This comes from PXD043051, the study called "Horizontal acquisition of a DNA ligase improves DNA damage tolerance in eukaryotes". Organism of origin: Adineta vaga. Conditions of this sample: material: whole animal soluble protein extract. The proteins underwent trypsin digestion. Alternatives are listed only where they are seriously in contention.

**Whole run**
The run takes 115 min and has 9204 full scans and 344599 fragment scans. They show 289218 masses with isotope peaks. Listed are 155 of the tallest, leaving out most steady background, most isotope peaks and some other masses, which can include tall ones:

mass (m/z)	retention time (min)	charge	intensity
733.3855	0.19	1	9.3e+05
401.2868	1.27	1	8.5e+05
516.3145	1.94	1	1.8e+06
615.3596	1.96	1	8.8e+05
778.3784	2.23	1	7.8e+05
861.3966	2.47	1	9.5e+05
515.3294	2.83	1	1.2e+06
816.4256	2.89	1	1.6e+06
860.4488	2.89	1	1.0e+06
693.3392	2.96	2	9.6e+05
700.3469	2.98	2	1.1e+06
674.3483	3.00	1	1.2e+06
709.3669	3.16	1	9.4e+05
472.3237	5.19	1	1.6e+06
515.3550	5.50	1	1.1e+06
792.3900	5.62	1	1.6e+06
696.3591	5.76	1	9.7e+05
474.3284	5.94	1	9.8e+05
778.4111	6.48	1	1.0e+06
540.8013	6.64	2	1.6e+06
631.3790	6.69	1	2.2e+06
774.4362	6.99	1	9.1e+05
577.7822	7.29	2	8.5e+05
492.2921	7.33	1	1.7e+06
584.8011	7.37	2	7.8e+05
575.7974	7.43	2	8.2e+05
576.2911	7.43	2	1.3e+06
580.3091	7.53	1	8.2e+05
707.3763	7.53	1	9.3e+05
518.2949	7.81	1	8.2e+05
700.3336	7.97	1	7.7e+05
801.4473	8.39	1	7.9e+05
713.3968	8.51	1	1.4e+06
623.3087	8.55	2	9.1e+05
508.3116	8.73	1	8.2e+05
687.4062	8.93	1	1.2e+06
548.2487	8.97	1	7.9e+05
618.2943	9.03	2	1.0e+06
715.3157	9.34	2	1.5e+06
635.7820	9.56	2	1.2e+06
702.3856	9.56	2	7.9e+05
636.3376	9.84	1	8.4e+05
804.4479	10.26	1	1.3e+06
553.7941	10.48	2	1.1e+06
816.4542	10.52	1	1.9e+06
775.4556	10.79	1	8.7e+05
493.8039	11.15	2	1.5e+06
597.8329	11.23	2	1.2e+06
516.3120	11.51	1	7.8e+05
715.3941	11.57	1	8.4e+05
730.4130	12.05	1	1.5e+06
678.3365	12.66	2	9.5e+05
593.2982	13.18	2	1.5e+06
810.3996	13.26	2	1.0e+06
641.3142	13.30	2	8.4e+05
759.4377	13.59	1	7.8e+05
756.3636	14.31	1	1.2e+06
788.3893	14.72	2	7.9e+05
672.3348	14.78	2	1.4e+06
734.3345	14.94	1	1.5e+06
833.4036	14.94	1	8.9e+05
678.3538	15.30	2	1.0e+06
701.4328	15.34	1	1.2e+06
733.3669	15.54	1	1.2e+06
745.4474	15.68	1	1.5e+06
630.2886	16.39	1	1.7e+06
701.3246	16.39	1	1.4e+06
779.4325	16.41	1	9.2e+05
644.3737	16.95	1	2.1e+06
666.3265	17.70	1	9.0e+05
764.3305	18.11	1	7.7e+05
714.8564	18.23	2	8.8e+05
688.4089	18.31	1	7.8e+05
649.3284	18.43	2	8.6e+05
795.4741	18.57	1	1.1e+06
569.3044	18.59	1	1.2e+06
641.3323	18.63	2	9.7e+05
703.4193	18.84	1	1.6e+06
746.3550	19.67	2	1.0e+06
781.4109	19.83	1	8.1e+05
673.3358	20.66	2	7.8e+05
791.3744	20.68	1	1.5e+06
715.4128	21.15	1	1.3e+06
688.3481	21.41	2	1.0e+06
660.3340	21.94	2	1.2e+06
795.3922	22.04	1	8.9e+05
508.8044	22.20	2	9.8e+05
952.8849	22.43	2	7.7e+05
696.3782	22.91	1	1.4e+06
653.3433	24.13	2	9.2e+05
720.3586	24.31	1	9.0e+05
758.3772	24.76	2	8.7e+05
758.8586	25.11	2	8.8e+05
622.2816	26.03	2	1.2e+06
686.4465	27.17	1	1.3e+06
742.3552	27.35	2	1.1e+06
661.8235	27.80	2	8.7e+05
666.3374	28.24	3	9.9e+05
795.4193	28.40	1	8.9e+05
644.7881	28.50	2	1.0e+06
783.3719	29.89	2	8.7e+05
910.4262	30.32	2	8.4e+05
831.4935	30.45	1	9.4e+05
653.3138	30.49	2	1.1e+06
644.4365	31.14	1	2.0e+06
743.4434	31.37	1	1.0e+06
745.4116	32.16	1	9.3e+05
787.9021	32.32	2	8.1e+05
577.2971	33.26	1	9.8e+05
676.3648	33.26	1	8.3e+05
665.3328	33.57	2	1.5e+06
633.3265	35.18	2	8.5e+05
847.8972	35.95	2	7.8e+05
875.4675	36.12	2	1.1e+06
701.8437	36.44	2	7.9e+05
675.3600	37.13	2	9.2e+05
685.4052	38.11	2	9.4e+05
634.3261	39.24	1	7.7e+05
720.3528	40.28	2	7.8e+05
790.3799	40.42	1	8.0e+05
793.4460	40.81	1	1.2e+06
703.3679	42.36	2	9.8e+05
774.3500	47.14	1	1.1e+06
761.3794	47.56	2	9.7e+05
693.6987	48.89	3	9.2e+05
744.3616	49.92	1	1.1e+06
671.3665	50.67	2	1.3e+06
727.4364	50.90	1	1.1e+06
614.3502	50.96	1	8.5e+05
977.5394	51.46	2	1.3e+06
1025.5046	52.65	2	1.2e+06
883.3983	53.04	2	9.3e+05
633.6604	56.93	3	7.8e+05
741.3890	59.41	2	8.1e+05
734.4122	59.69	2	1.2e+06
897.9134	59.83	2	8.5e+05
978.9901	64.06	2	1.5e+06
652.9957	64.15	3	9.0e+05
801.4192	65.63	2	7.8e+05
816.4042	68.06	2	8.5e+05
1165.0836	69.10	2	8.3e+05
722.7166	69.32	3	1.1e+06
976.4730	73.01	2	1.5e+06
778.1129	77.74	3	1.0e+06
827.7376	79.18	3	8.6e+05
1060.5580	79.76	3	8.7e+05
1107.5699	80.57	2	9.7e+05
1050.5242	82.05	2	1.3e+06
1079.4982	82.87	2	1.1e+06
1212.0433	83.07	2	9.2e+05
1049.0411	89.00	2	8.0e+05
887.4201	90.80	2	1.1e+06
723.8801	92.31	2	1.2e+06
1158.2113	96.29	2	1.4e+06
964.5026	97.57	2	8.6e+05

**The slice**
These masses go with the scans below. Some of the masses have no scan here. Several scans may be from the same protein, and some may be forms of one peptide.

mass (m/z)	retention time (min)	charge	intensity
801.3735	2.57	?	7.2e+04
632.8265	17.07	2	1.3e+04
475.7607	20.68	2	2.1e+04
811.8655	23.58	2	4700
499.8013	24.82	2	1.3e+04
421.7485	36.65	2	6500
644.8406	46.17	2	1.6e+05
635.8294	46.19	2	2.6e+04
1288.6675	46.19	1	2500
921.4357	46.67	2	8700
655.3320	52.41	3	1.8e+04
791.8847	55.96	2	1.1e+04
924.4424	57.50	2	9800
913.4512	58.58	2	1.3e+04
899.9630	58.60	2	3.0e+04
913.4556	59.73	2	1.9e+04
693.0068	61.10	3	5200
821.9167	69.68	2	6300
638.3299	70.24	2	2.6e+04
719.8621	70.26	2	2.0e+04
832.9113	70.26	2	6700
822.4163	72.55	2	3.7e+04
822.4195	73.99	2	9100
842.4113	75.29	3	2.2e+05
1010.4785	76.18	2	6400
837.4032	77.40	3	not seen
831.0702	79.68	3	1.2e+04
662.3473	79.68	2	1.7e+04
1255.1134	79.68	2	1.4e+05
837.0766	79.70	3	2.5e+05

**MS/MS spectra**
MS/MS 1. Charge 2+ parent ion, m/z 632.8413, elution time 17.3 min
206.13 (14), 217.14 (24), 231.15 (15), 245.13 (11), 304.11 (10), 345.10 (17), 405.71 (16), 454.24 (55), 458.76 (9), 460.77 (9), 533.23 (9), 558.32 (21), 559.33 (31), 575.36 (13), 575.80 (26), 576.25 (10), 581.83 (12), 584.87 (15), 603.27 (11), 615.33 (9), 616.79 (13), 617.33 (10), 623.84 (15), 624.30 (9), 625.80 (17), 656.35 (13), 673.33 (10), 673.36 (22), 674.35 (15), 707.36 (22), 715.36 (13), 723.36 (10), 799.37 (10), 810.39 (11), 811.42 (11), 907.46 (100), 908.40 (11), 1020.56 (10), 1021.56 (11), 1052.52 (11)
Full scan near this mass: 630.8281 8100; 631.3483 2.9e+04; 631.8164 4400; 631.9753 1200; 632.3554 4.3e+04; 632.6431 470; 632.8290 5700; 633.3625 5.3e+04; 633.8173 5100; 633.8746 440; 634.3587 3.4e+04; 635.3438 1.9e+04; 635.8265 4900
Best match: IMLPHDPKEGK (95%)
Annotated peaks: 217.14 is a(2), 245.13 is b(2), 405.71 is y(7)^2, 454.24 is y(8)^2, 558.32 is y(5), 623.84 is p-H2O^2, 673.36 is y(6), 707.36 is b(6), 907.46 is y(8), 1020.56 is y(9), 1021.56 is y(9) M+1

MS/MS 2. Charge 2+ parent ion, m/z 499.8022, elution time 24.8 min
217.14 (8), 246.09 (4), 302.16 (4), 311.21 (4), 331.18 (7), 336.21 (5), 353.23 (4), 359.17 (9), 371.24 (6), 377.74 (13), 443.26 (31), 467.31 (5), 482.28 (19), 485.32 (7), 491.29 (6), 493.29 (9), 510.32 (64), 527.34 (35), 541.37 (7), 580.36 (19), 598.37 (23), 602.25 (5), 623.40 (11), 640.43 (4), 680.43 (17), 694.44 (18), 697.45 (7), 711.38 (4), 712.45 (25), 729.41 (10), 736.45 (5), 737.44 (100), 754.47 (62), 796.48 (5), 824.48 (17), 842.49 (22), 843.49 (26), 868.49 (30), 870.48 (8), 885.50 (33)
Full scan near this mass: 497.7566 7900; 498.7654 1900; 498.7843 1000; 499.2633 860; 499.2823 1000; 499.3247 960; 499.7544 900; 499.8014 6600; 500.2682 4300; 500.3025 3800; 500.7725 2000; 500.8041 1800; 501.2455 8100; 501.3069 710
Best match: LMGGLPVRR (99%)
Annotated peaks: 217.14 is a(2), 246.09 is internal-MGG, 302.16 is b(3), 331.18 is a(4), 353.23 is internal-PVR, 359.17 is b(4), 377.74 is y(7)^2, 443.26 is y(8)^2, 491.29 is p-NH3^2, 510.32 is y(4)-NH3, 527.34 is y(4), 623.40 is y(5)-NH3, 640.43 is y(5), 680.43 is y(6)-NH3, 697.45 is y(6), 737.44 is y(7)-NH3, 754.47 is y(7), 796.48 is a(8), 824.48 is b(8), 868.49 is y(8)-NH3, 885.50 is y(8)

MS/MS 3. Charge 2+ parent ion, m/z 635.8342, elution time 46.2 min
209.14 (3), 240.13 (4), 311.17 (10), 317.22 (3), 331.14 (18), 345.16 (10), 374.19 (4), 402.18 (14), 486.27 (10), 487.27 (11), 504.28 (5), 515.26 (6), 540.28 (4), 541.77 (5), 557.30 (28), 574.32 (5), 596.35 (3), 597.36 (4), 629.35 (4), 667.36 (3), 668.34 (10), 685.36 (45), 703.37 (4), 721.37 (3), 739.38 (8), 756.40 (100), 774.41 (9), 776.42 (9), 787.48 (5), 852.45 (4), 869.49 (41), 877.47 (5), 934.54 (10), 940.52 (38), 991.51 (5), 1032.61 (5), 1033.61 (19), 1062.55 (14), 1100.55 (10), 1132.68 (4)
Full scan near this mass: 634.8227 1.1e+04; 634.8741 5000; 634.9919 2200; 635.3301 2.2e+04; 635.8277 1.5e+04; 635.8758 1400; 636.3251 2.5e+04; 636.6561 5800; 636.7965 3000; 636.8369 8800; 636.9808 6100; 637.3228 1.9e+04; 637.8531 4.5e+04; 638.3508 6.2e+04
Best match: no confident match

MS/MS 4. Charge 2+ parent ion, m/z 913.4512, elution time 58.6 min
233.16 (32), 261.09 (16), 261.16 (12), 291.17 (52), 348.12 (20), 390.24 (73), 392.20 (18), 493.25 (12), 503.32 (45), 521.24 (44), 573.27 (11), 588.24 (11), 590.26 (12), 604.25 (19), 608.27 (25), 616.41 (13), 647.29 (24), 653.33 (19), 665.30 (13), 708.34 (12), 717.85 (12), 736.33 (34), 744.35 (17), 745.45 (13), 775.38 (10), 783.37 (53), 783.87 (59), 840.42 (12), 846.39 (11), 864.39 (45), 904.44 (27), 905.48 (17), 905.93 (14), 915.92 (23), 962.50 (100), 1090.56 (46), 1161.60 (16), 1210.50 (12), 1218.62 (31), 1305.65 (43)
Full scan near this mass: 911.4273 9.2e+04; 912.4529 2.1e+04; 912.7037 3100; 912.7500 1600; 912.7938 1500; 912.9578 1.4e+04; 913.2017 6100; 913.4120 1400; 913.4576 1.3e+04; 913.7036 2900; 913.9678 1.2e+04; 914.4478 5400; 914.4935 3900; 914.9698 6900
Best match: FIMESGAQGC[Carbamidomethyl]EIIVSGK (99%)
Annotated peaks: 233.16 is a(2), 261.16 is b(2), 291.17 is y(3), 348.12 is internal-MES, 390.24 is y(4), 392.20 is b(3), 493.25 is a(4), 503.32 is y(5), 521.24 is b(4), 590.26 is b(5)-H2O, 608.27 is b(5), 616.41 is y(6), 647.29 is b(6)-H2O, 653.33 is y(13)^2, 665.30 is b(6), 708.34 is a(7), 717.85 is y(14)^2, 736.33 is b(7), 745.45 is y(7), 783.37 is y(15)^2, 783.87 is y(15)^2 M+1, 846.39 is b(8)-H2O, 864.39 is b(8), 904.44 is p-H2O^2, 905.48 is y(8), 962.50 is y(9), 1090.56 is y(10), 1161.60 is y(11), 1210.50 is b(11), 1218.62 is y(12), 1305.65 is y(13)

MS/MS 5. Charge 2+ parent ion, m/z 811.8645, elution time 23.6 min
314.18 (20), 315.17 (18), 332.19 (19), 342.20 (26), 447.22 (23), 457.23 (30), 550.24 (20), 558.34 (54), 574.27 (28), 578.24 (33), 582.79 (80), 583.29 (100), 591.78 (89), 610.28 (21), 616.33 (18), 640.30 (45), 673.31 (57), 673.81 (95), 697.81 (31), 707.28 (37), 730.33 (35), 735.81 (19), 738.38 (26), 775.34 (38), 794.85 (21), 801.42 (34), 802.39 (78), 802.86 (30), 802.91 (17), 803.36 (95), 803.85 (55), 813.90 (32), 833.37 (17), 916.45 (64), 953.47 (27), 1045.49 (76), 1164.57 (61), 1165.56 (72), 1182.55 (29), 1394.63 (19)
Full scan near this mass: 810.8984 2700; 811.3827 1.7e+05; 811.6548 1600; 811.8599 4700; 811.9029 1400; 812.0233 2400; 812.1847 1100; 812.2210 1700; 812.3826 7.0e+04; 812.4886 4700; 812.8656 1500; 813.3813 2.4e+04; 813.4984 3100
Best match: YNYHEDNEGLVNR (99%)
Annotated peaks: 550.24 is a(4), 558.34 is y(5), 578.24 is b(4), 591.78 is y(10)^2, 673.31 is y(11)^2, 707.28 is b(5), 730.33 is y(12)^2, 801.42 is y(7), 802.86 is p-H2O^2, 916.45 is y(8), 1045.49 is y(9), 1182.55 is y(10)
Likely interfering peptide: LLDDPNTNKYDQGK (2+), giving 447.22 is y(4), 457.23 is b(4), 610.28 is y(5), 738.38 is y(6), 953.47 is y(8), 1164.57 is y(10), 1394.63 is y(12)

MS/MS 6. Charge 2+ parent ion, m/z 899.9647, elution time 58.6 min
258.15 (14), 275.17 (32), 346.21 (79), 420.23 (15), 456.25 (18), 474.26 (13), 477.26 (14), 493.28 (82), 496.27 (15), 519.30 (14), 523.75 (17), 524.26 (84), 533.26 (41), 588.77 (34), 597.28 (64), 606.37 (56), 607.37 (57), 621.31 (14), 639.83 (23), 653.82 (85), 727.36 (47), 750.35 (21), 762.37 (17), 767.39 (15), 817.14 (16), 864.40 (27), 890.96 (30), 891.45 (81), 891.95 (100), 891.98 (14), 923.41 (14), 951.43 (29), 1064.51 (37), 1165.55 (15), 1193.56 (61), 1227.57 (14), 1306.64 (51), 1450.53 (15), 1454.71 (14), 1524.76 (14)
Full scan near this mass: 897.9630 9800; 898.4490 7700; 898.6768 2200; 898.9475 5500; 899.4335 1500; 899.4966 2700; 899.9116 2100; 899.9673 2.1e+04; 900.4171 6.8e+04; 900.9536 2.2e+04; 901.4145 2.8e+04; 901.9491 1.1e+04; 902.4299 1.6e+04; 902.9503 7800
Best match: RFGYPENSIELFAQK (99%)
Annotated peaks: 258.15 is y(2)-NH3, 275.17 is y(2), 346.21 is y(3), 493.28 is y(4), 496.27 is a(4), 523.75 is b(9)-H2O^2, 524.26 is b(4), 588.77 is b(10)-NH3^2, 597.28 is b(10)^2, 606.37 is y(5), 621.31 is b(5), 653.82 is b(11)^2, 727.36 is b(12)^2, 750.35 is b(6), 864.40 is b(7), 890.96 is p-H2O^2, 891.45 is p-NH3^2, 891.95 is p-NH3^2 M+1, 951.43 is b(8), 1064.51 is b(9), 1193.56 is b(10), 1306.64 is b(11), 1524.76 is b(13)

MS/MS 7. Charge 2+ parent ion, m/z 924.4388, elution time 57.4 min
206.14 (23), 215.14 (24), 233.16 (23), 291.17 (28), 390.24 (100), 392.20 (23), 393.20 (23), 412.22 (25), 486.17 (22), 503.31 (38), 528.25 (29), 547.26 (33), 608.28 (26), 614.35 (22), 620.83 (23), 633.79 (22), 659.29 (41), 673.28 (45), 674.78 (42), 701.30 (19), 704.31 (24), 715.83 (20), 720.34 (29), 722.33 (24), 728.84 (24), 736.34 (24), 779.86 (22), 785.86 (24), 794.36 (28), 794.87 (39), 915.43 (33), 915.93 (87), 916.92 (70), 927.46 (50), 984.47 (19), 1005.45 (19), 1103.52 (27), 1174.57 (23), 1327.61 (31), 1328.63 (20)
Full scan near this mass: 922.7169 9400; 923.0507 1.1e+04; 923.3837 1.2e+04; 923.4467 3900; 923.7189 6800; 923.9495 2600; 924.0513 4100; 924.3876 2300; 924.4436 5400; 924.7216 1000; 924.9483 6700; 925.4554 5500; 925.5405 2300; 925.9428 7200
Against scan 4, the neutral mass is about 21.98 Da heavier. Shared peaks include scan 4's b(3), b(5), b(7), y(3), y(4) and y(5). Shifted by that mass, divided by the ion's charge: that scan's y(8) to 927.46, y(9) to 984.47, y(13) to 1327.61, y(14)^2 to 728.84, y(15)^2 to 794.36.
Best match: FIMESGAQGC[Carbamidomethyl]EIIVSGK plus a sodium ion in place of a proton (+21.982 Da), site not determined (90%)
Annotated peaks: 233.16 is a(2), 291.17 is y(3), 390.24 is y(4), 392.20 is b(3), 503.31 is y(5), 608.28 is b(5), 728.84 is y(14)^2, 736.34 is b(7), 785.86 is y(15)-NH3^2, 794.36 is y(15)^2, 794.87 is y(15)^2 M+1, 915.43 is p-H2O^2, 915.93 is p-NH3^2, 927.46 is y(8), 984.47 is y(9), 1327.61 is y(13)

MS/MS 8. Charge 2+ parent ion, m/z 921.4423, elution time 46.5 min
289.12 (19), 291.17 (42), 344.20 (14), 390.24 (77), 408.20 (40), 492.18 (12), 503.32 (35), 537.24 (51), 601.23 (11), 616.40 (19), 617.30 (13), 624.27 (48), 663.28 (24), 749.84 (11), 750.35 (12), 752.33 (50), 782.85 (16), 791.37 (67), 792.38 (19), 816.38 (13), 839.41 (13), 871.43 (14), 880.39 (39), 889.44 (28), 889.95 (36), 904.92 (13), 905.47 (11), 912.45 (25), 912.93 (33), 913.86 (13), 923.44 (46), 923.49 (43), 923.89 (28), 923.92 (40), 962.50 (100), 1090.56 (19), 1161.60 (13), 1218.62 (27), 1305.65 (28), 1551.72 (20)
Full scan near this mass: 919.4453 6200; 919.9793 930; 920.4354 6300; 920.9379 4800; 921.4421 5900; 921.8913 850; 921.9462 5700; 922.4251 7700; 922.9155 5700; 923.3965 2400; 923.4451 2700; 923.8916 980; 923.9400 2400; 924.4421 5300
Compared with scan 4, this peptide measures about 15.98 Da heavier. Recurring here: scan 4's y(5), y(6), y(8), y(9), y(10), y(11), y(12) and y(13). Moved by the same mass: scan 4's b(3) to 408.20, b(4) to 537.24, b(5) to 624.27, b(7) to 752.33, b(8) to 880.39.
Best match: FIM[Oxidation]ESGAQGC[Carbamidomethyl]EIIVSGK (99%)
Annotated peaks: 291.17 is y(3), 344.20 is b(3)-CH4SO, 390.24 is y(4), 408.20 is b(3), 503.32 is y(5), 537.24 is b(4), 616.40 is y(6), 624.27 is b(5), 663.28 is b(6)-H2O, 752.33 is b(7), 782.85 is y(15)-NH3^2, 791.37 is y(15)^2, 839.41 is y(16)-NH3^2, 880.39 is b(8), 889.44 is p-CH4SO^2, 889.95 is p-CH4SO^2 M+1, 905.47 is y(8), 912.45 is p-H2O^2, 912.93 is p-NH3^2, 962.50 is y(9), 1090.56 is y(10), 1161.60 is y(11), 1218.62 is y(12), 1305.65 is y(13), 1551.72 is b(14)

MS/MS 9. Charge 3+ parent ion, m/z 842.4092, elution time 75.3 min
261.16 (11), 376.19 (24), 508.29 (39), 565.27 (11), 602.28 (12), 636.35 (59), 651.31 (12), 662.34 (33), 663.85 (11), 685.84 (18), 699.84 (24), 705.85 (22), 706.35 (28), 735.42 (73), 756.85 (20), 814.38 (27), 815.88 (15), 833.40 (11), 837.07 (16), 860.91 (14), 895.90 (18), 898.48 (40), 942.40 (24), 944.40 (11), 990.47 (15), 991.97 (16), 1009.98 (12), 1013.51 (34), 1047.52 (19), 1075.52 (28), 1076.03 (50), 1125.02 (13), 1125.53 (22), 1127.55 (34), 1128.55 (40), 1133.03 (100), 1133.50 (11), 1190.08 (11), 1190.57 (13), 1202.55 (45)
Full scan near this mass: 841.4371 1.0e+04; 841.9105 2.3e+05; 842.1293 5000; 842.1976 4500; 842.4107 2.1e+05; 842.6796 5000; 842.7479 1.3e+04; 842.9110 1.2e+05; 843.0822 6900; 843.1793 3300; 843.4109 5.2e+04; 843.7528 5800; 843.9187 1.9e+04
Best match: FIDGLM[Oxidation]IHSGDPVNDYVQYAVR (90%)
Annotated peaks: 261.16 is b(2), 376.19 is b(3), 508.29 is y(4), 636.35 is y(5), 662.34 is y(11)^2, 699.84 is b(13)^2, 735.42 is y(6), 756.85 is b(14)^2, 814.38 is b(15)^2, 895.90 is b(16)^2, 898.48 is y(7), 990.47 is y(17)^2, 1013.51 is y(8), 1075.52 is y(19)^2, 1076.03 is y(19)^2 M+1, 1127.55 is y(9), 1128.55 is y(9) M+1, 1133.03 is y(20)^2, 1202.55 is b(11)

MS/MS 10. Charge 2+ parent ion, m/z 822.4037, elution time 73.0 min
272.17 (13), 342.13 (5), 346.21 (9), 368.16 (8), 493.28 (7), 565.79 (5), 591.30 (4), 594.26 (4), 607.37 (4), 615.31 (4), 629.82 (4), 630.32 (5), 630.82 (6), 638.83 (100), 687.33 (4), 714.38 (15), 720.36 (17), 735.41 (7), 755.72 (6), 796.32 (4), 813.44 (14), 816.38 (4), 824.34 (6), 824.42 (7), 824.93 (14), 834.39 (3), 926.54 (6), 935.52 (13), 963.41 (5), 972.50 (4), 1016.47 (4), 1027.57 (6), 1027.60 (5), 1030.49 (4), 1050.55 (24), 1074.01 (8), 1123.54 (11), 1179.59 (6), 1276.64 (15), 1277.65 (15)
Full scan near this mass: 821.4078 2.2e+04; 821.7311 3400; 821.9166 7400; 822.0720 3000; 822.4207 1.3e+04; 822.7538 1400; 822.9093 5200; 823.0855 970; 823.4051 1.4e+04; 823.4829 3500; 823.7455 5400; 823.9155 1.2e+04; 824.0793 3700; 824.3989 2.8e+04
Relative to scan 6, this peptide measures about 155.12 Da lighter. The peaks in common include scan 6's y(3) and y(4). Moved by the same mass: that scan's b(8) to 796.32 (b(7) here).
Best match: FGYPEN[Deamidated]SIELFAQK (99%)
Annotated peaks: 342.13 is internal-PEN[Deamidated], 346.21 is y(3), 368.16 is b(3), 493.28 is y(4), 594.26 is b(5), 629.82 is y(11)-H2O^2, 630.32 is y(11)-NH3^2, 630.82 is y(11)-NH3^2 M+1, 638.83 is y(11)^2, 720.36 is y(12)^2, 735.41 is y(6), 796.32 is b(7), 935.52 is y(8), 1050.55 is y(9), 1179.59 is y(10), 1276.64 is y(11), 1277.65 is y(11) M+1

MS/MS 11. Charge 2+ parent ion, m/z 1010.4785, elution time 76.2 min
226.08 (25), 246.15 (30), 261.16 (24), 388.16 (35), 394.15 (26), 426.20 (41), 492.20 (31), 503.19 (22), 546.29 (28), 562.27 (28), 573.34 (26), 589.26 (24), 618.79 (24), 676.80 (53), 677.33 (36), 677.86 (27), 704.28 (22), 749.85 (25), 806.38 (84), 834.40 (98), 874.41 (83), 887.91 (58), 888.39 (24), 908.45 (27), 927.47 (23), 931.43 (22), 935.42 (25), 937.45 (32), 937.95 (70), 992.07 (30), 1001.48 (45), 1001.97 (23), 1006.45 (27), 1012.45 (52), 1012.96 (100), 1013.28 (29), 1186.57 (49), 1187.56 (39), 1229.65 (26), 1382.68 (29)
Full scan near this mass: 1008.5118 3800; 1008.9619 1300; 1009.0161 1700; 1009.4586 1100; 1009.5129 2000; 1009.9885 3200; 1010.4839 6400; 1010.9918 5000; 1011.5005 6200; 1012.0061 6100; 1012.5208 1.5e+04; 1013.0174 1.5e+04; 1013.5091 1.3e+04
Best match: FIDGLMIHSGDPVNDYVQ (99%)
Annotated peaks: 246.15 is y(2), 261.16 is b(2), 426.20 is internal-DPVN, 546.29 is b(5), 589.26 is internal-PVNDY, 677.33 is b(6), 806.38 is b(15)^2, 834.40 is y(7), 887.91 is b(16)^2, 927.47 is b(8), 931.43 is y(8)-H2O, 937.45 is b(17)^2, 937.95 is b(17)^2 M+1, 1001.48 is p-H2O^2, 1001.97 is p-NH3^2, 1006.45 is y(9), 1186.57 is b(11), 1382.68 is b(13)

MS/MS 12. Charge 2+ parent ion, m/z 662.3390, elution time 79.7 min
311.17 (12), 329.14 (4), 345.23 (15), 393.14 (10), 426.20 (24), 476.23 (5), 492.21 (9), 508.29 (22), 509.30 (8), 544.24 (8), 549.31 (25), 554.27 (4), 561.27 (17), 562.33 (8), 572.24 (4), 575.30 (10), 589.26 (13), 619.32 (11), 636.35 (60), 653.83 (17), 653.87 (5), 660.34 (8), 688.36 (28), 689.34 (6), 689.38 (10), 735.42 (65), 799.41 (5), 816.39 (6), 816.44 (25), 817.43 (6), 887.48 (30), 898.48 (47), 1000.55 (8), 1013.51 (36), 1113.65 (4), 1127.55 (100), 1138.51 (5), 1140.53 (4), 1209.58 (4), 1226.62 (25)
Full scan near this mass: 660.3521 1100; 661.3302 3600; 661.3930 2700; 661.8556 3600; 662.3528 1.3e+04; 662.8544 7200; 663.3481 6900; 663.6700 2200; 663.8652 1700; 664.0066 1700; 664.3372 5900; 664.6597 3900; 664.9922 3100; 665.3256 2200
Against scan 9, this peptide measures about 1201.54 Da lighter. The peaks in common include scan 9's y(4), y(5), y(6), y(7), y(8) and y(9).
Best match: PVNDYVQYAVR (99%)
Annotated peaks: 311.17 is b(3), 345.23 is y(3), 393.14 is internal-NDY, 426.20 is b(4), 492.21 is internal-VNDY, 508.29 is y(4), 561.27 is a(5), 589.26 is b(5), 619.32 is y(5)-NH3, 636.35 is y(5), 653.83 is p-NH3^2, 735.42 is y(6), 816.39 is b(7), 898.48 is y(7), 1013.51 is y(8), 1127.55 is y(9), 1209.58 is y(10)-NH3, 1226.62 is y(10)

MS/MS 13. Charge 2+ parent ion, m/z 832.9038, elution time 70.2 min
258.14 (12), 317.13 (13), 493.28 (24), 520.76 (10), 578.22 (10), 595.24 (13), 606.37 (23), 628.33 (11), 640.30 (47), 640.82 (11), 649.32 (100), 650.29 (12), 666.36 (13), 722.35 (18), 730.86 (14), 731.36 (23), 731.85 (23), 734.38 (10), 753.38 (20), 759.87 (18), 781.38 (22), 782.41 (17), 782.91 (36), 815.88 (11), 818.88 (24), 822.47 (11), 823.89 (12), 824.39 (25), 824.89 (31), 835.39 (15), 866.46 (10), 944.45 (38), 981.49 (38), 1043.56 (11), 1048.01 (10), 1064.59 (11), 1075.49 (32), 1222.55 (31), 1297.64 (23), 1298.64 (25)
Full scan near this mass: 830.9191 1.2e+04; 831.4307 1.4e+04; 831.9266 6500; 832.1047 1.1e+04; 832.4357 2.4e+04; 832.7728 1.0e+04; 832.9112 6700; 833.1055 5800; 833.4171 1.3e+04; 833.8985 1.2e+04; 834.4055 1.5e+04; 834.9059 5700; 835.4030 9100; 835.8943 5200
Best match: FGYPENSIELFAQK with a sodium ion in place of a proton (+21.982 Da) (unlocalised) (40%)
Annotated peaks: 258.14 is y(2)-NH3, 493.28 is y(4), 606.37 is y(5), 649.32 is y(11)^2, 730.86 is y(12)^2, 731.36 is y(12)^2 M+1, 823.89 is p-H2O^2, 824.39 is p-NH3^2, 824.89 is p-NH3^2 M+1, 1297.64 is y(11), 1298.64 is y(11) M+1

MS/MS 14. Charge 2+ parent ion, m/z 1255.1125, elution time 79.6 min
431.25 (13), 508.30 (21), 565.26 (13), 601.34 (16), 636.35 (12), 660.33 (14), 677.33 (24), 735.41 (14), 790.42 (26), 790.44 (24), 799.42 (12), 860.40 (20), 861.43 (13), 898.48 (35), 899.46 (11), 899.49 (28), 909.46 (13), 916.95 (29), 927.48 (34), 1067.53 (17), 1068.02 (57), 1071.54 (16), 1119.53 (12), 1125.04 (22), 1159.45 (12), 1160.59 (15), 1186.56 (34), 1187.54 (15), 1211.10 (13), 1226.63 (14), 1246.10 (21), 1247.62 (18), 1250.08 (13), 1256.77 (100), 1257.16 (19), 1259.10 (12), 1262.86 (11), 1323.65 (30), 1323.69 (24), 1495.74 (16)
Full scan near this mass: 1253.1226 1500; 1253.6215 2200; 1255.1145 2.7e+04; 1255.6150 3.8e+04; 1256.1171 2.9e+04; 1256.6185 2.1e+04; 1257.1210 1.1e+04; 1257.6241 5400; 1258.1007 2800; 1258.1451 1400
Relative to scan 9, the neutral mass is about 16.00 Da lighter. Shared peaks include scan 9's y(4), y(5), y(6) and y(7). Shifted by that mass, divided by the ion's charge: scan 9's b(11) to 1186.56, y(19)^2 to 1067.53, y(20)^2 to 1125.04.
Best match: FIDGLMIHSGDPVNDYVQYAVR (99%)
Annotated peaks: 508.30 is y(4), 636.35 is y(5), 677.33 is b(6), 735.41 is y(6), 790.42 is b(7), 860.40 is y(15)^2, 898.48 is y(7), 909.46 is b(8)-H2O, 916.95 is y(16)^2, 927.48 is b(8), 1067.53 is y(19)^2, 1071.54 is b(10), 1125.04 is y(20)^2, 1186.56 is b(11), 1226.63 is y(10), 1246.10 is p-H2O^2, 1323.69 is y(11), 1495.74 is y(13)

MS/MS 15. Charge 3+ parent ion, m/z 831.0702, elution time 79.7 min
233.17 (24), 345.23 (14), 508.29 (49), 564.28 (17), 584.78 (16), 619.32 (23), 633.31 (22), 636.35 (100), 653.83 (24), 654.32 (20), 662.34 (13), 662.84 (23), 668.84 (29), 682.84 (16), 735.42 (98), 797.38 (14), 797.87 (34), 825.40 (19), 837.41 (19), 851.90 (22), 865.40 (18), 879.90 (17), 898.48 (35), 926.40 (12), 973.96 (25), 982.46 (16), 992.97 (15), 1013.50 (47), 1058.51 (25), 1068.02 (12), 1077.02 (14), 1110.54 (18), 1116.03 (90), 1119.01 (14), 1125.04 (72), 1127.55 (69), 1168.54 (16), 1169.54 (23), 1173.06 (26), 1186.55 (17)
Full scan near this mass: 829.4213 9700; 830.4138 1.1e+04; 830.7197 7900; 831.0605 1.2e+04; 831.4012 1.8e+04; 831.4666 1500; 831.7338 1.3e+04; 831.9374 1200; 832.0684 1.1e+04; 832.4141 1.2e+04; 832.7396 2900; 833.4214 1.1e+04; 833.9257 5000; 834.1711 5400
Best match: none found

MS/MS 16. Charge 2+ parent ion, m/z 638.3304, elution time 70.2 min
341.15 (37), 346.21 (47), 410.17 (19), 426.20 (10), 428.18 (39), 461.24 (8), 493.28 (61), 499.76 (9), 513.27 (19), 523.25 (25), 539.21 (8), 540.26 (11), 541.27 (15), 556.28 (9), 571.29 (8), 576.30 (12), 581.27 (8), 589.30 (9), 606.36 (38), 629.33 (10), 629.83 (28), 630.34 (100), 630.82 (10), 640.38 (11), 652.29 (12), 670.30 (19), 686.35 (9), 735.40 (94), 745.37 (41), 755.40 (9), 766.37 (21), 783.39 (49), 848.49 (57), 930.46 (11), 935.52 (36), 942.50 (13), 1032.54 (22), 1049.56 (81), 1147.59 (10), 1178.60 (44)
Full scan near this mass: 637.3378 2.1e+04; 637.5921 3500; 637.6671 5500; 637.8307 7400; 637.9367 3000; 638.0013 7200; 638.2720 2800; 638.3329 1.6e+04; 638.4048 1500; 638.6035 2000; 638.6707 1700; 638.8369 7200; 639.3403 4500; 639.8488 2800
Against scan 6, this peptide measures about 523.27 Da lighter. Shared peaks include that scan's y(3), y(4) and y(5). Moved by the same mass: that scan's b(10) to 670.30 (b(6) here), b(11) to 783.39 (b(7) here).
Best match: PENSIELFAQK (99%)
Annotated peaks: 341.15 is b(3), 346.21 is y(3), 410.17 is b(4)-H2O, 428.18 is b(4), 461.24 is internal-ELFA, 493.28 is y(4), 513.27 is a(5), 523.25 is b(5)-H2O, 541.27 is b(5), 606.36 is y(5), 629.33 is p-H2O^2, 652.29 is b(6)-H2O, 670.30 is b(6), 735.40 is y(6), 755.40 is a(7), 783.39 is b(7), 848.49 is y(7), 930.46 is b(8), 935.52 is y(8), 1032.54 is y(9)-NH3, 1049.56 is y(9), 1178.60 is y(10)

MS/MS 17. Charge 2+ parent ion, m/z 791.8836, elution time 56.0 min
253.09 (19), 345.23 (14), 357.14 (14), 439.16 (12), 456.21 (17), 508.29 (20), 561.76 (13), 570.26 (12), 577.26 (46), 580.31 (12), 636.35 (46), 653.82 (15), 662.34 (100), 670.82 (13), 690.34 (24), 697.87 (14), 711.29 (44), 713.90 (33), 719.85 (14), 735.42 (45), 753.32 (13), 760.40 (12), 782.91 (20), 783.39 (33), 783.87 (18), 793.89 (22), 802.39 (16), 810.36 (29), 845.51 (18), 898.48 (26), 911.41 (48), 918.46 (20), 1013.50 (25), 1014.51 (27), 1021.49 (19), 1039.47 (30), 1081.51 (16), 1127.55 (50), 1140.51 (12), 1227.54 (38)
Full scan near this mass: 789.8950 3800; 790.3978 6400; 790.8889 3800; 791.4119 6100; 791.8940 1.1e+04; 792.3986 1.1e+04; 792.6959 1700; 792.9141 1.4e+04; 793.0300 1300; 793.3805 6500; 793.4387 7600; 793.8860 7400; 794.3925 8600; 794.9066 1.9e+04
Compared with scan 12, the neutral mass is about 259.09 Da heavier. Recurring here: scan 12's y(3), y(4), y(5), y(6), y(7), y(8) and y(9). Shifted by that mass: that scan's b(3) to 570.26 (b(6) here).
Best match: SGDPVNDYVQYAVR (99%)
Annotated peaks: 345.23 is y(3), 357.14 is b(4), 456.21 is b(5), 508.29 is y(4), 570.26 is b(6), 636.35 is y(5), 653.82 is y(11)-NH3^2, 662.34 is y(11)^2, 719.85 is y(12)^2, 735.42 is y(6), 898.48 is y(7), 1013.50 is y(8), 1014.51 is y(8) M+1, 1127.55 is y(9)

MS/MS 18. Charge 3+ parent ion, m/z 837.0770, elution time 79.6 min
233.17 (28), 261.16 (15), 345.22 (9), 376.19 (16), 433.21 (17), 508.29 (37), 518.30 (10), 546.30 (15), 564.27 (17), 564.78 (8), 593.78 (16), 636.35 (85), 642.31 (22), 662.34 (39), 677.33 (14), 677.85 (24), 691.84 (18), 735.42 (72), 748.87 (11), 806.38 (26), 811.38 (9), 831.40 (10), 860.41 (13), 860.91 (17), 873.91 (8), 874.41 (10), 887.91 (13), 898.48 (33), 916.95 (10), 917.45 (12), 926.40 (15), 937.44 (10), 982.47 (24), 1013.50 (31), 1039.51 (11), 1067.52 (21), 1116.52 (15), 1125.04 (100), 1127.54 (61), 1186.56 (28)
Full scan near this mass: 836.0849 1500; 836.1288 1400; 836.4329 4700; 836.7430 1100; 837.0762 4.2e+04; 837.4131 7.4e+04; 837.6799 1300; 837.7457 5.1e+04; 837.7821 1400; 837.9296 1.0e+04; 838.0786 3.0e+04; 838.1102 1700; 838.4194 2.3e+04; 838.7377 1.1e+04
The same neutral mass as scan 14, at another charge and at about the same time. The peaks in common include scan 14's y(4), y(5), y(6), y(7), y(15)^2, y(16)^2, y(19)^2 and y(20)^2.
Best match: FIDGLMIHSGDPVNDYVQYAVR (99%)
Annotated peaks: 233.17 is a(2), 261.16 is b(2), 345.22 is y(3), 376.19 is b(3), 433.21 is b(4), 508.29 is y(4), 518.30 is a(5), 546.30 is b(5), 593.78 is b(11)^2, 636.35 is y(5), 642.31 is b(12)^2, 662.34 is y(11)^2, 677.33 is b(6), 691.84 is b(13)^2, 735.42 is y(6), 748.87 is b(14)^2, 806.38 is b(15)^2, 831.40 is p-NH3^3, 860.41 is y(15)^2, 860.91 is y(15)^2 M+1, 887.91 is b(16)^2, 898.48 is y(7), 916.95 is y(16)^2, 917.45 is y(16)^2 M+1, 937.44 is b(17)^2, 982.47 is y(17)^2, 1013.50 is y(8), 1067.52 is y(19)^2, 1116.52 is y(20)-NH3^2, 1125.04 is y(20)^2, 1127.54 is y(9), 1186.56 is b(11)

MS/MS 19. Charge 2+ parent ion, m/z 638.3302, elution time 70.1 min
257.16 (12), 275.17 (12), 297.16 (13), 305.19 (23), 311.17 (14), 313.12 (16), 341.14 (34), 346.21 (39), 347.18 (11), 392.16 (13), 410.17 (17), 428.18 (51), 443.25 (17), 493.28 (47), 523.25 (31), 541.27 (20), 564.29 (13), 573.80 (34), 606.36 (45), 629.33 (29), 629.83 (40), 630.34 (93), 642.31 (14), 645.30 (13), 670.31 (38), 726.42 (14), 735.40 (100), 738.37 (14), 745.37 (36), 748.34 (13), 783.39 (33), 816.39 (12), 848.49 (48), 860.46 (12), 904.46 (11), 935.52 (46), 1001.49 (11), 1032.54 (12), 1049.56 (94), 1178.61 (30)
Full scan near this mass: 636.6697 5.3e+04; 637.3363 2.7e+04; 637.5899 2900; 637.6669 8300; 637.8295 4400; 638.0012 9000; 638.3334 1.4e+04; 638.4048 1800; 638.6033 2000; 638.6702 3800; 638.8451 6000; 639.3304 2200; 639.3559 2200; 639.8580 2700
Same precursor as scan 16 and at about the same time. Shared peaks include scan 16's y(3), y(4), y(5), y(6), y(7), y(8), y(9) and y(10).
Best match: PENSIELFAQK (99%)
Annotated peaks: 275.17 is y(2), 341.14 is b(3), 346.21 is y(3), 410.17 is b(4)-H2O, 428.18 is b(4), 443.25 is internal-SIEL, 493.28 is y(4), 523.25 is b(5)-H2O, 541.27 is b(5), 606.36 is y(5), 629.33 is p-H2O^2, 629.83 is p-NH3^2, 670.31 is b(6), 735.40 is y(6), 783.39 is b(7), 848.49 is y(7), 935.52 is y(8), 1001.49 is b(9), 1032.54 is y(9)-NH3, 1049.56 is y(9), 1178.61 is y(10)

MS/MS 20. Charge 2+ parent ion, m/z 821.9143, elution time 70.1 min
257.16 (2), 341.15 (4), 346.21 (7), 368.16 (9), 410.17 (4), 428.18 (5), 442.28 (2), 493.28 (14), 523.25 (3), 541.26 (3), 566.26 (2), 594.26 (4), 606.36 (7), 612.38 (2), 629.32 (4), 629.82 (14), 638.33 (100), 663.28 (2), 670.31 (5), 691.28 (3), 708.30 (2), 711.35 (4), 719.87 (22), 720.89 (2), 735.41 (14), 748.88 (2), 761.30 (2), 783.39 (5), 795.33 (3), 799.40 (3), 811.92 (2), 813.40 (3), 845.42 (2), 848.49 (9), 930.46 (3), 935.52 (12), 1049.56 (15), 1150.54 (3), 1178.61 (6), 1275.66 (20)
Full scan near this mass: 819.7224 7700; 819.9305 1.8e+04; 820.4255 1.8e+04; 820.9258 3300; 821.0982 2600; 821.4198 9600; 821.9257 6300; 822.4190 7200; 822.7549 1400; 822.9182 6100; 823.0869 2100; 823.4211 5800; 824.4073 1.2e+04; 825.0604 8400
Relative to scan 10, this peptide measures about 0.98 Da lighter. The peaks in common include that scan's b(3), b(5), y(3), y(4), y(6) and y(8). Shifted by that mass, divided by the ion's charge: that scan's b(7) to 795.33, y(9) to 1049.56, y(10) to 1178.61, y(11) to 1275.66, y(11)^2 to 638.33.
Best match: FGYPENSIELFAQK (99%)
Annotated peaks: 257.16 is y(2)-H2O, 341.15 is internal-PEN, 346.21 is y(3), 368.16 is b(3), 428.18 is internal-PENS, 493.28 is y(4), 541.26 is internal-PENSI, 566.26 is a(5), 594.26 is b(5), 606.36 is y(5), 629.32 is y(11)-H2O^2, 629.82 is y(11)-NH3^2, 638.33 is y(11)^2, 670.31 is internal-PENSIE, 691.28 is b(6)-NH3, 708.30 is b(6), 711.35 is y(12)-NH3^2, 719.87 is y(12)^2, 735.41 is y(6), 795.33 is b(7), 813.40 is p-NH3^2, 848.49 is y(7), 935.52 is y(8), 1049.56 is y(9), 1150.54 is b(10), 1178.61 is y(10), 1275.66 is y(11)

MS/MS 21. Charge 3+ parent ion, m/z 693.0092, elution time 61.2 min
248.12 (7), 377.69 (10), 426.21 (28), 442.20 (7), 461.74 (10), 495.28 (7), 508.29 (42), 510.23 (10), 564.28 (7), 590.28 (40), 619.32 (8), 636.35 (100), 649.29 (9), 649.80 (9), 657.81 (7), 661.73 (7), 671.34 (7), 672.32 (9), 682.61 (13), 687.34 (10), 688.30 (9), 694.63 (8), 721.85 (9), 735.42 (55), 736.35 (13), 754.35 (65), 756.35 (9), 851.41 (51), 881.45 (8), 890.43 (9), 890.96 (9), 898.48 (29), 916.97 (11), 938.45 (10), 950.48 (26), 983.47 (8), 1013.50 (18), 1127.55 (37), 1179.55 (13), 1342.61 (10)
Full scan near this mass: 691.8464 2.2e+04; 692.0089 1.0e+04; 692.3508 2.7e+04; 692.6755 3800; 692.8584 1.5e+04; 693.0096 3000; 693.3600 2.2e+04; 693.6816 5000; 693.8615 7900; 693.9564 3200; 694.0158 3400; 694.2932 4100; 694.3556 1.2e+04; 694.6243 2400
Compared with scan 18, this peptide measures about 432.20 Da lighter. Recurring here: scan 18's y(4), y(5), y(6), y(7), y(8) and y(9). Shifted by that mass, divided by the ion's charge: scan 18's b(11) to 754.35 (b(7) here), b(11)^2 to 377.69 (b(7)^2 here), b(12)^2 to 426.21 (b(8)^2 here), b(15)^2 to 590.28 (b(11)^2 here).
Best match: LMIHSGDPVNDYVQYAVR (99%)
Annotated peaks: 377.69 is b(7)^2, 426.21 is b(8)^2, 495.28 is b(4), 508.29 is y(4), 564.28 is y(9)^2, 590.28 is b(11)^2, 619.32 is y(5)-NH3, 636.35 is y(5), 687.34 is p-NH3^3, 735.42 is y(6), 736.35 is b(7)-H2O, 754.35 is b(7), 851.41 is b(8), 881.45 is y(7)-NH3, 898.48 is y(7), 950.48 is b(9), 1013.50 is y(8), 1127.55 is y(9), 1179.55 is b(11), 1342.61 is b(12)

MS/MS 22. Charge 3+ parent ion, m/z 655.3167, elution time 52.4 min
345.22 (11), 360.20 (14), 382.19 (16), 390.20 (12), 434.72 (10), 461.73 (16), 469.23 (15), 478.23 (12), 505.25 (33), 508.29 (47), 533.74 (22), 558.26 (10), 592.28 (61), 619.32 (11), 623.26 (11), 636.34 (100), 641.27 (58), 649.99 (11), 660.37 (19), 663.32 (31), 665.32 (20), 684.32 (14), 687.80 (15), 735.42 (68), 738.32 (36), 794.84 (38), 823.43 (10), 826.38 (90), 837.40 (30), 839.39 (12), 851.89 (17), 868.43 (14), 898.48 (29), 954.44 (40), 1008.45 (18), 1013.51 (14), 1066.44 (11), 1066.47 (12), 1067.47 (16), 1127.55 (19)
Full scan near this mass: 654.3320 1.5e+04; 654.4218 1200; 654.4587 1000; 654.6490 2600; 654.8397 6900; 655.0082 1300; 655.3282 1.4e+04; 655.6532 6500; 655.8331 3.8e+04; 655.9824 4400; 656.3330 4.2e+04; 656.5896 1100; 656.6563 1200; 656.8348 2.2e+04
Compared with scan 21, the neutral mass is about 113.08 Da lighter. The peaks in common include scan 21's y(4), y(5), y(6), y(7), y(8) and y(9). Moved by the same mass: scan 21's b(4) to 382.19 (b(3) here), b(7) to 641.27 (b(6) here), b(8) to 738.32 (b(7) here), b(9) to 837.40 (b(8) here), b(11) to 1066.47 (b(10) here).
Best match: MIHSGDPVNDYVQYAVR (99%)
Annotated peaks: 345.22 is y(3), 382.19 is b(3), 469.23 is b(4), 508.29 is y(4), 533.74 is b(10)^2, 619.32 is y(5)-NH3, 623.26 is b(6)-H2O, 636.34 is y(5), 641.27 is b(6), 735.42 is y(6), 738.32 is b(7), 837.40 is b(8), 851.89 is y(15)-NH3^2, 898.48 is y(7), 1013.51 is y(8), 1066.47 is b(10), 1127.55 is y(9)

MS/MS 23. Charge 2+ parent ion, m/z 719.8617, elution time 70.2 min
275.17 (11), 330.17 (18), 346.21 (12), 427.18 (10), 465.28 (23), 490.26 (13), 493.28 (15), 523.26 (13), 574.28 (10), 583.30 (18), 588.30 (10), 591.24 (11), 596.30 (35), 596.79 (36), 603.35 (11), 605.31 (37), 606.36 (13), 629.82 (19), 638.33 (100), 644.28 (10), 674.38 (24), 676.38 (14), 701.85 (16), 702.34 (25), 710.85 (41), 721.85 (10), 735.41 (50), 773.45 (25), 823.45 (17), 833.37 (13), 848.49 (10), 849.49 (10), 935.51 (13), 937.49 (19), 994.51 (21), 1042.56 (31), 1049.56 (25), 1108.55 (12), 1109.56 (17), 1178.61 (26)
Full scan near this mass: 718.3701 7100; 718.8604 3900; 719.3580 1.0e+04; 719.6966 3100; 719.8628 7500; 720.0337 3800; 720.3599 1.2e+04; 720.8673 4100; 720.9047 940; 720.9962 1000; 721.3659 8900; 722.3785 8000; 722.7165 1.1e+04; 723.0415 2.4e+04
Compared with scan 16, this peptide measures about 163.06 Da heavier. Recurring here: scan 16's y(3), y(4), y(5), y(6), y(7), y(8), y(9) and y(10). Moved by the same mass: that scan's b(4) to 591.24 (b(5) here), b(6) to 833.37 (b(7) here).
Best match: YPENSIELFAQK (99%)
Annotated peaks: 275.17 is y(2), 330.17 is internal-SIE, 346.21 is y(3), 493.28 is y(4), 591.24 is b(5), 606.36 is y(5), 629.82 is y(11)-NH3^2, 638.33 is y(11)^2, 710.85 is p-H2O^2, 735.41 is y(6), 833.37 is b(7), 848.49 is y(7), 849.49 is y(7) M+1, 935.51 is y(8), 1049.56 is y(9), 1178.61 is y(10)

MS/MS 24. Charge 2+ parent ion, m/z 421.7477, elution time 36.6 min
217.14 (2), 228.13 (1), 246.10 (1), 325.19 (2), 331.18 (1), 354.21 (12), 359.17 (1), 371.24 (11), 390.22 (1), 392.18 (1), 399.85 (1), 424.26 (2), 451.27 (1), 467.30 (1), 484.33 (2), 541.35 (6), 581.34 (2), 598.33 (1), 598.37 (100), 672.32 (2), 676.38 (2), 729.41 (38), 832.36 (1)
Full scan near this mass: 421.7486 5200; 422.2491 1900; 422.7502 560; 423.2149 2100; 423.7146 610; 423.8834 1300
Compared with scan 2, the neutral mass is about 156.11 Da lighter. Shared peaks include that scan's b(4). Moved by the same mass: that scan's y(4) to 371.24 (y(3) here), y(5) to 484.33 (y(4) here), y(6) to 541.35 (y(5) here), y(7) to 598.37 (y(6) here), y(8) to 729.41 (y(7) here).
Best match: LMGGLPVR (95%)
Annotated peaks: 217.14 is a(2), 325.19 is internal-GGLP, 331.18 is a(4), 354.21 is y(3)-NH3, 359.17 is b(4), 371.24 is y(3), 467.30 is y(4)-NH3, 484.33 is y(4), 541.35 is y(5), 581.34 is y(6)-NH3, 598.37 is y(6), 729.41 is y(7)

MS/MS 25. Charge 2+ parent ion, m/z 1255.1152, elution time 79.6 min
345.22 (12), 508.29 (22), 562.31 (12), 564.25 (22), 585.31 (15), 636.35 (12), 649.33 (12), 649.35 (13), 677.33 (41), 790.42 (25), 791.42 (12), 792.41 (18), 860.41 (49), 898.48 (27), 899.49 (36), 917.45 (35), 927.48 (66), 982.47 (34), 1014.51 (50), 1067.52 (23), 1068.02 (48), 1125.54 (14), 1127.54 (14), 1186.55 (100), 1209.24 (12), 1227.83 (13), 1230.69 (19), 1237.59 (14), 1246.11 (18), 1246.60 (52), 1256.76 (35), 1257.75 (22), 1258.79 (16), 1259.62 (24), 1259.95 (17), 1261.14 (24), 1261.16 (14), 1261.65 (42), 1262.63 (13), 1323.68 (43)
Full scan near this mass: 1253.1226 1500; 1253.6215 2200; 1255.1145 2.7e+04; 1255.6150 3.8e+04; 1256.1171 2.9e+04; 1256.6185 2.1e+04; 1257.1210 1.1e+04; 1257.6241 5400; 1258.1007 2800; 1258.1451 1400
The same precursor as scan 14 and at about the same time. Recurring here: scan 14's b(8), b(11), y(4), y(5), y(7), y(11), y(15)^2 and y(19)^2.
Best match: FIDGLMIHSGDPVNDYVQYAVR (99%)
Annotated peaks: 345.22 is y(3), 508.29 is y(4), 636.35 is y(5), 649.33 is a(6), 677.33 is b(6), 860.41 is y(15)^2, 898.48 is y(7), 927.48 is b(8), 982.47 is y(17)^2, 1014.51 is b(9), 1067.52 is y(19)^2, 1068.02 is y(19)^2 M+1, 1127.54 is y(9), 1186.55 is b(11), 1246.11 is p-H2O^2, 1246.60 is p-NH3^2, 1323.68 is y(11)

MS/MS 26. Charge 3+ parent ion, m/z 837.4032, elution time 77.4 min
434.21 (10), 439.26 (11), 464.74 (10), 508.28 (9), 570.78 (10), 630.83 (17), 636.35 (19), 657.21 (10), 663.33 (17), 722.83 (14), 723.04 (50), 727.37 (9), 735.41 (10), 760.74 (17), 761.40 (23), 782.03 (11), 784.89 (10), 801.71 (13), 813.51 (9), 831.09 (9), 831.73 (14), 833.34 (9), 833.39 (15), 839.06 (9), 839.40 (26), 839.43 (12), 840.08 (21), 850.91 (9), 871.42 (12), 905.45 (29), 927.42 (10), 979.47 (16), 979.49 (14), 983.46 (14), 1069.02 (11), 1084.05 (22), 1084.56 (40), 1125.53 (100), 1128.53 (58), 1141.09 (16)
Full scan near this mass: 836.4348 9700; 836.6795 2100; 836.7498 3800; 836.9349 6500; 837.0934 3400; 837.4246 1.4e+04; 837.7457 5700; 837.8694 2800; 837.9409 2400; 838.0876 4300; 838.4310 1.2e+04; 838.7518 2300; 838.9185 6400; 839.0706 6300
Compared with scan 25, the neutral mass is about 0.97 Da heavier. The peaks in common include scan 25's y(4) and y(5). Moved by the same mass: that scan's y(9) to 1128.53.
Best match: FIDGLMIHSGDPVN[Deamidated]DYVQYAVR (55%)
Annotated peaks: 508.28 is y(4), 636.35 is y(5), 735.41 is y(6), 831.73 is p-NH3^3, 1125.53 is y(20)^2, 1128.53 is y(9)

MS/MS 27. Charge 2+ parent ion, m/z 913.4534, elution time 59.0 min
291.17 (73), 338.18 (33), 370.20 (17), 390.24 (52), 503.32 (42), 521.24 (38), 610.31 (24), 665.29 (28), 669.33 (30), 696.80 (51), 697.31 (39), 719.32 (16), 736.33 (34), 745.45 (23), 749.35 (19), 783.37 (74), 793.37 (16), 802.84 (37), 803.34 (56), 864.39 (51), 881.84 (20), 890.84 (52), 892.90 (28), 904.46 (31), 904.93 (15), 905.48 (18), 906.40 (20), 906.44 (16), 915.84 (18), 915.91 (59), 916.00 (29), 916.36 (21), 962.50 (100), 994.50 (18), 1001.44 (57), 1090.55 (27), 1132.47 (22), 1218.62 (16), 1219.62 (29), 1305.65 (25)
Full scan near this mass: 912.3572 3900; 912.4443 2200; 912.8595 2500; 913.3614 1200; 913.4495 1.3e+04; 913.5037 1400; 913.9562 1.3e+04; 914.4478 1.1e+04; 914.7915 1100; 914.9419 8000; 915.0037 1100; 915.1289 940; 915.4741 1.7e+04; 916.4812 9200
The same precursor as scan 4 and at about the same time. Recurring here: that scan's y(5), y(7), y(8), y(9), y(10), y(12), y(13) and y(15)^2.
Best match: FIMESGAQGC[Carbamidomethyl]EIIVSGK (99%)
Annotated peaks: 291.17 is y(3), 390.24 is y(4), 503.32 is y(5), 521.24 is b(4), 665.29 is b(6), 736.33 is b(7), 745.45 is y(7), 783.37 is y(15)^2, 864.39 is b(8), 904.93 is p-NH3^2, 905.48 is y(8), 962.50 is y(9), 1090.55 is y(10), 1218.62 is y(12), 1305.65 is y(13)

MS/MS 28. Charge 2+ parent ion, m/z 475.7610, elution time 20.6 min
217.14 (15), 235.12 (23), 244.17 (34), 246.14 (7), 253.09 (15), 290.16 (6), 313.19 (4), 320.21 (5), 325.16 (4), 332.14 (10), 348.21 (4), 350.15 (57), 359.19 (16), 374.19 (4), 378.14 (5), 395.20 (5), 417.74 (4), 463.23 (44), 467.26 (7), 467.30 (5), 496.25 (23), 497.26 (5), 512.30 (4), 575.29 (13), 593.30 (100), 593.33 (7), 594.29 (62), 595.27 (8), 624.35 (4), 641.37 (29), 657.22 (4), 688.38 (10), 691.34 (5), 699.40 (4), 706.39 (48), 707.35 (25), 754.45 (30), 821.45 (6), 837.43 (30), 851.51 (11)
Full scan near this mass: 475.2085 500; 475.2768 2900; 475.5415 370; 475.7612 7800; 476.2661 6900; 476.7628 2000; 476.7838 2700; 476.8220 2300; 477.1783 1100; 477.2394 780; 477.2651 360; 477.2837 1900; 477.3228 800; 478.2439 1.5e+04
Against scan 1, the neutral mass is about 314.16 Da lighter. Shared peaks include that scan's b(6). Moved by the same mass: scan 1's y(6) to 359.19 (y(3) here), y(8) to 593.30 (y(5) here), y(9) to 706.39 (y(6) here).
Best match: IMLPHDPK (99%)
Annotated peaks: 217.14 is a(2), 235.12 is internal-PH, 244.17 is y(2), 253.09 is internal-HD, 350.15 is internal-PHD, 359.19 is y(3), 463.23 is internal-LPHD, 496.25 is y(4), 575.29 is y(5)-H2O, 593.30 is y(5), 688.38 is y(6)-H2O, 706.39 is y(6), 707.35 is b(6), 837.43 is y(7)

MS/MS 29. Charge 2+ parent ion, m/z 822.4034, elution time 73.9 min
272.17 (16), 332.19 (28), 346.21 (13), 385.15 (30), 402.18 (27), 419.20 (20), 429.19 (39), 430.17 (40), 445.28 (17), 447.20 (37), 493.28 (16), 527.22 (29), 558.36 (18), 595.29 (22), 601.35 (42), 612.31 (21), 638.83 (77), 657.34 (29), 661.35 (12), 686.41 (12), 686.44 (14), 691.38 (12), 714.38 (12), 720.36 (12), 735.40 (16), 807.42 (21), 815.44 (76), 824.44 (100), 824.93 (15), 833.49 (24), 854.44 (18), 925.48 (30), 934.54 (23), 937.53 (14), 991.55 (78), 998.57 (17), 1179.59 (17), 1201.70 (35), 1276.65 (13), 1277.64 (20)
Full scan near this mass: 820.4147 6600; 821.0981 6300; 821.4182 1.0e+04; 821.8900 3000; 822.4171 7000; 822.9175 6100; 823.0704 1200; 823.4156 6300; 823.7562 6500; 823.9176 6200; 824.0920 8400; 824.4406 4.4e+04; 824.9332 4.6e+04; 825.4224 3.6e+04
Same precursor as scan 10. The peaks in common include that scan's y(3), y(4), y(6), y(10), y(11), y(11)^2 and y(12)^2.
Best match: FGYPEN[Deamidated]SIELFAQK (85%)
Annotated peaks: 346.21 is y(3), 447.20 is b(4)-H2O, 493.28 is y(4), 638.83 is y(11)^2, 720.36 is y(12)^2, 735.40 is y(6), 1179.59 is y(10), 1276.65 is y(11), 1277.64 is y(11) M+1

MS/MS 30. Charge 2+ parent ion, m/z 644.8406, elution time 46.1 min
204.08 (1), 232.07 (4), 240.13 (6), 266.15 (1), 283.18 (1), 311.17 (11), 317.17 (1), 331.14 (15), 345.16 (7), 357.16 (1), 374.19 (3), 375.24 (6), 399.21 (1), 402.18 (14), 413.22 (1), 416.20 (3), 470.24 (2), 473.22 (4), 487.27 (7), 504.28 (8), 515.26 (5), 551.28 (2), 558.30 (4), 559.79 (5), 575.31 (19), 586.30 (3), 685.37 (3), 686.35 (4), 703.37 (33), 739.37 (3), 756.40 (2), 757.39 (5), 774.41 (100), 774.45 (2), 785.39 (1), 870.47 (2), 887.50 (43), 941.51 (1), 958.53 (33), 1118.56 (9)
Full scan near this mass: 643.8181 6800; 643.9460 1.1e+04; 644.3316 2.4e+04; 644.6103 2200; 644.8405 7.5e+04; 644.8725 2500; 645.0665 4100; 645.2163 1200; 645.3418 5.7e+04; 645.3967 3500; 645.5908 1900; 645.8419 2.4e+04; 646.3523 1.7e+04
Best match: GLC[Carbamidomethyl]AIAQAESLR (99%)
Annotated peaks: 204.08 is internal-C[Carbamidomethyl]A-CO, 232.07 is internal-C[Carbamidomethyl]A, 331.14 is b(3), 345.16 is internal-LC[Carbamidomethyl]A, 374.19 is a(4), 375.24 is y(3), 402.18 is b(4), 416.20 is internal-C[Carbamidomethyl]AIA, 487.27 is a(5), 504.28 is y(4), 515.26 is b(5), 551.28 is y(10)-NH3^2, 559.79 is y(10)^2, 575.31 is y(5), 586.30 is b(6), 685.37 is y(6)-H2O, 686.35 is y(6)-NH3, 703.37 is y(6), 756.40 is y(7)-H2O, 757.39 is y(7)-NH3, 774.41 is y(7), 785.39 is b(8), 870.47 is y(8)-NH3, 887.50 is y(8), 941.51 is y(9)-NH3, 958.53 is y(9), 1118.56 is y(10)

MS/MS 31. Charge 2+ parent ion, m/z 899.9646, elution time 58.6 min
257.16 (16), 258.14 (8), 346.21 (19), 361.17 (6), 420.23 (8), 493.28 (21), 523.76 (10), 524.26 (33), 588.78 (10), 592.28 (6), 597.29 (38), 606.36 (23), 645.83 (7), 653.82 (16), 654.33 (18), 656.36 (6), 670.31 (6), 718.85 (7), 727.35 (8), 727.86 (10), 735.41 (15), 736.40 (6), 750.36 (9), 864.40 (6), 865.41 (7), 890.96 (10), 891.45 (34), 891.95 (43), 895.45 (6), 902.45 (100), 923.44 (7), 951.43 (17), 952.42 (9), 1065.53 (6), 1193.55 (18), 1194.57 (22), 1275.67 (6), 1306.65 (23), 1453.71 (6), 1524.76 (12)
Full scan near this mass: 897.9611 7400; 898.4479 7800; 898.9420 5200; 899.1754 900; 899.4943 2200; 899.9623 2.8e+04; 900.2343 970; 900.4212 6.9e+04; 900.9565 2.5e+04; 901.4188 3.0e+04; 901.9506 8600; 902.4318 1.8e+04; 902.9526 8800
The same precursor as scan 6 and at about the same time. The peaks in common include scan 6's b(10)^2, b(11), b(11)^2, b(12)^2, b(13), y(3), y(4) and y(5).
Best match: RFGYPENSIELFAQK (99%)
Annotated peaks: 257.16 is y(2)-H2O, 258.14 is y(2)-NH3, 346.21 is y(3), 493.28 is y(4), 523.76 is b(9)-H2O^2, 524.26 is b(4), 588.78 is b(10)-NH3^2, 597.29 is b(10)^2, 606.36 is y(5), 653.82 is b(11)^2, 654.33 is b(11)^2 M+1, 670.31 is internal-PENSIE, 718.85 is b(12)-NH3^2, 727.35 is b(12)^2, 735.41 is y(6), 750.36 is b(6), 864.40 is b(7), 890.96 is p-H2O^2, 891.45 is p-NH3^2, 923.44 is a(8), 951.43 is b(8), 1193.55 is b(10), 1194.57 is b(10) M+1, 1275.67 is y(11), 1306.65 is b(11), 1453.71 is b(12), 1524.76 is b(13)

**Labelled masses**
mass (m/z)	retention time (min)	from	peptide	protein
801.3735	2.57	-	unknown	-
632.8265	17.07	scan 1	IMLPHDPKEGK	40S ribosomal protein S3 (B3G4T1)
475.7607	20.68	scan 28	IMLPHDPK	40S ribosomal protein S3 (B3G4T1)
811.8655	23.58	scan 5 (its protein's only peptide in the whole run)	YNYHEDNEGLVNR	Ferritin (A0A816EBU4) (rests on one peptide)
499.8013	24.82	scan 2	LMGGLPVRR	40S ribosomal protein S3 (B3G4T1)
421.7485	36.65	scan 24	LMGGLPVR	40S ribosomal protein S3 (B3G4T1)
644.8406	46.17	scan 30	GLC[Carbamidomethyl]AIAQAESLR	40S ribosomal protein S3 (B3G4T1)
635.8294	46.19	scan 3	unknown	-
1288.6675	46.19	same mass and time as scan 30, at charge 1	GLC[Carbamidomethyl]AIAQAESLR	40S ribosomal protein S3 (B3G4T1)
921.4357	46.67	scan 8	FIM[Oxidation]ESGAQGC[Carbamidomethyl]EIIVSGK	40S ribosomal protein S3 (B3G4T1)
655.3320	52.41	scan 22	MIHSGDPVNDYVQYAVR	40S ribosomal protein S3 (B3G4T1)
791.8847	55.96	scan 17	SGDPVNDYVQYAVR	40S ribosomal protein S3 (B3G4T1)
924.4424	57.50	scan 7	FIMESGAQGC[Carbamidomethyl]EIIVSGK with a sodium ion in place of a proton (+21.982 Da) (unlocalised)	40S ribosomal protein S3 (B3G4T1)
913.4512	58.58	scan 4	FIMESGAQGC[Carbamidomethyl]EIIVSGK	40S ribosomal protein S3 (B3G4T1)
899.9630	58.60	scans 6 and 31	RFGYPENSIELFAQK	40S ribosomal protein S3 (B3G4T1)
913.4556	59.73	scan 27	FIMESGAQGC[Carbamidomethyl]EIIVSGK	40S ribosomal protein S3 (B3G4T1)
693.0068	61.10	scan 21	LMIHSGDPVNDYVQYAVR	40S ribosomal protein S3 (B3G4T1)
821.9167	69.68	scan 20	FGYPENSIELFAQK	40S ribosomal protein S3 (B3G4T1)
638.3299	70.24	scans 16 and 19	PENSIELFAQK	40S ribosomal protein S3 (B3G4T1)
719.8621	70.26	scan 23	YPENSIELFAQK	40S ribosomal protein S3 (B3G4T1)
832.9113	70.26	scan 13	FGYPENSIELFAQK with a sodium ion in place of a proton (+21.982 Da) (unlocalised) (only a guess)	40S ribosomal protein S3 (B3G4T1), if the peptide is right
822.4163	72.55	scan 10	FGYPEN[Deamidated]SIELFAQK	40S ribosomal protein S3 (B3G4T1)
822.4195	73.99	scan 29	FGYPEN[Deamidated]SIELFAQK	40S ribosomal protein S3 (B3G4T1)
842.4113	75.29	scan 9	FIDGLM[Oxidation]IHSGDPVNDYVQYAVR	40S ribosomal protein S3 (B3G4T1)
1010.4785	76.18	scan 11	FIDGLMIHSGDPVNDYVQ	40S ribosomal protein S3 (B3G4T1)
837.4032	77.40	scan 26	FIDGLMIHSGDPVN[Deamidated]DYVQYAVR (uncertain)	40S ribosomal protein S3 (B3G4T1), if the peptide is right
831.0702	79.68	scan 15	unknown	-
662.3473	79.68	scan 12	PVNDYVQYAVR	40S ribosomal protein S3 (B3G4T1)
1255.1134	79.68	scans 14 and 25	FIDGLMIHSGDPVNDYVQYAVR	40S ribosomal protein S3 (B3G4T1)
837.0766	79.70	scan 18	FIDGLMIHSGDPVNDYVQYAVR	40S ribosomal protein S3 (B3G4T1)

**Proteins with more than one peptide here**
- Scans 1, 2, 4, 6, 7, 8, 9, 10, 11, 12, 14, 16, 17, 18, 19, 20, 21, 22, 23, 24, 25, 27, 28, 29, 30 and 31: 16 peptides of 40S ribosomal protein S3 (B3G4T1, Adineta vaga). These scans cover residues 78-92, 97-108, 111-119, 127-143, 154-175 and 190-200 of its 215 residues. Scans 13 and 26 may belong here too.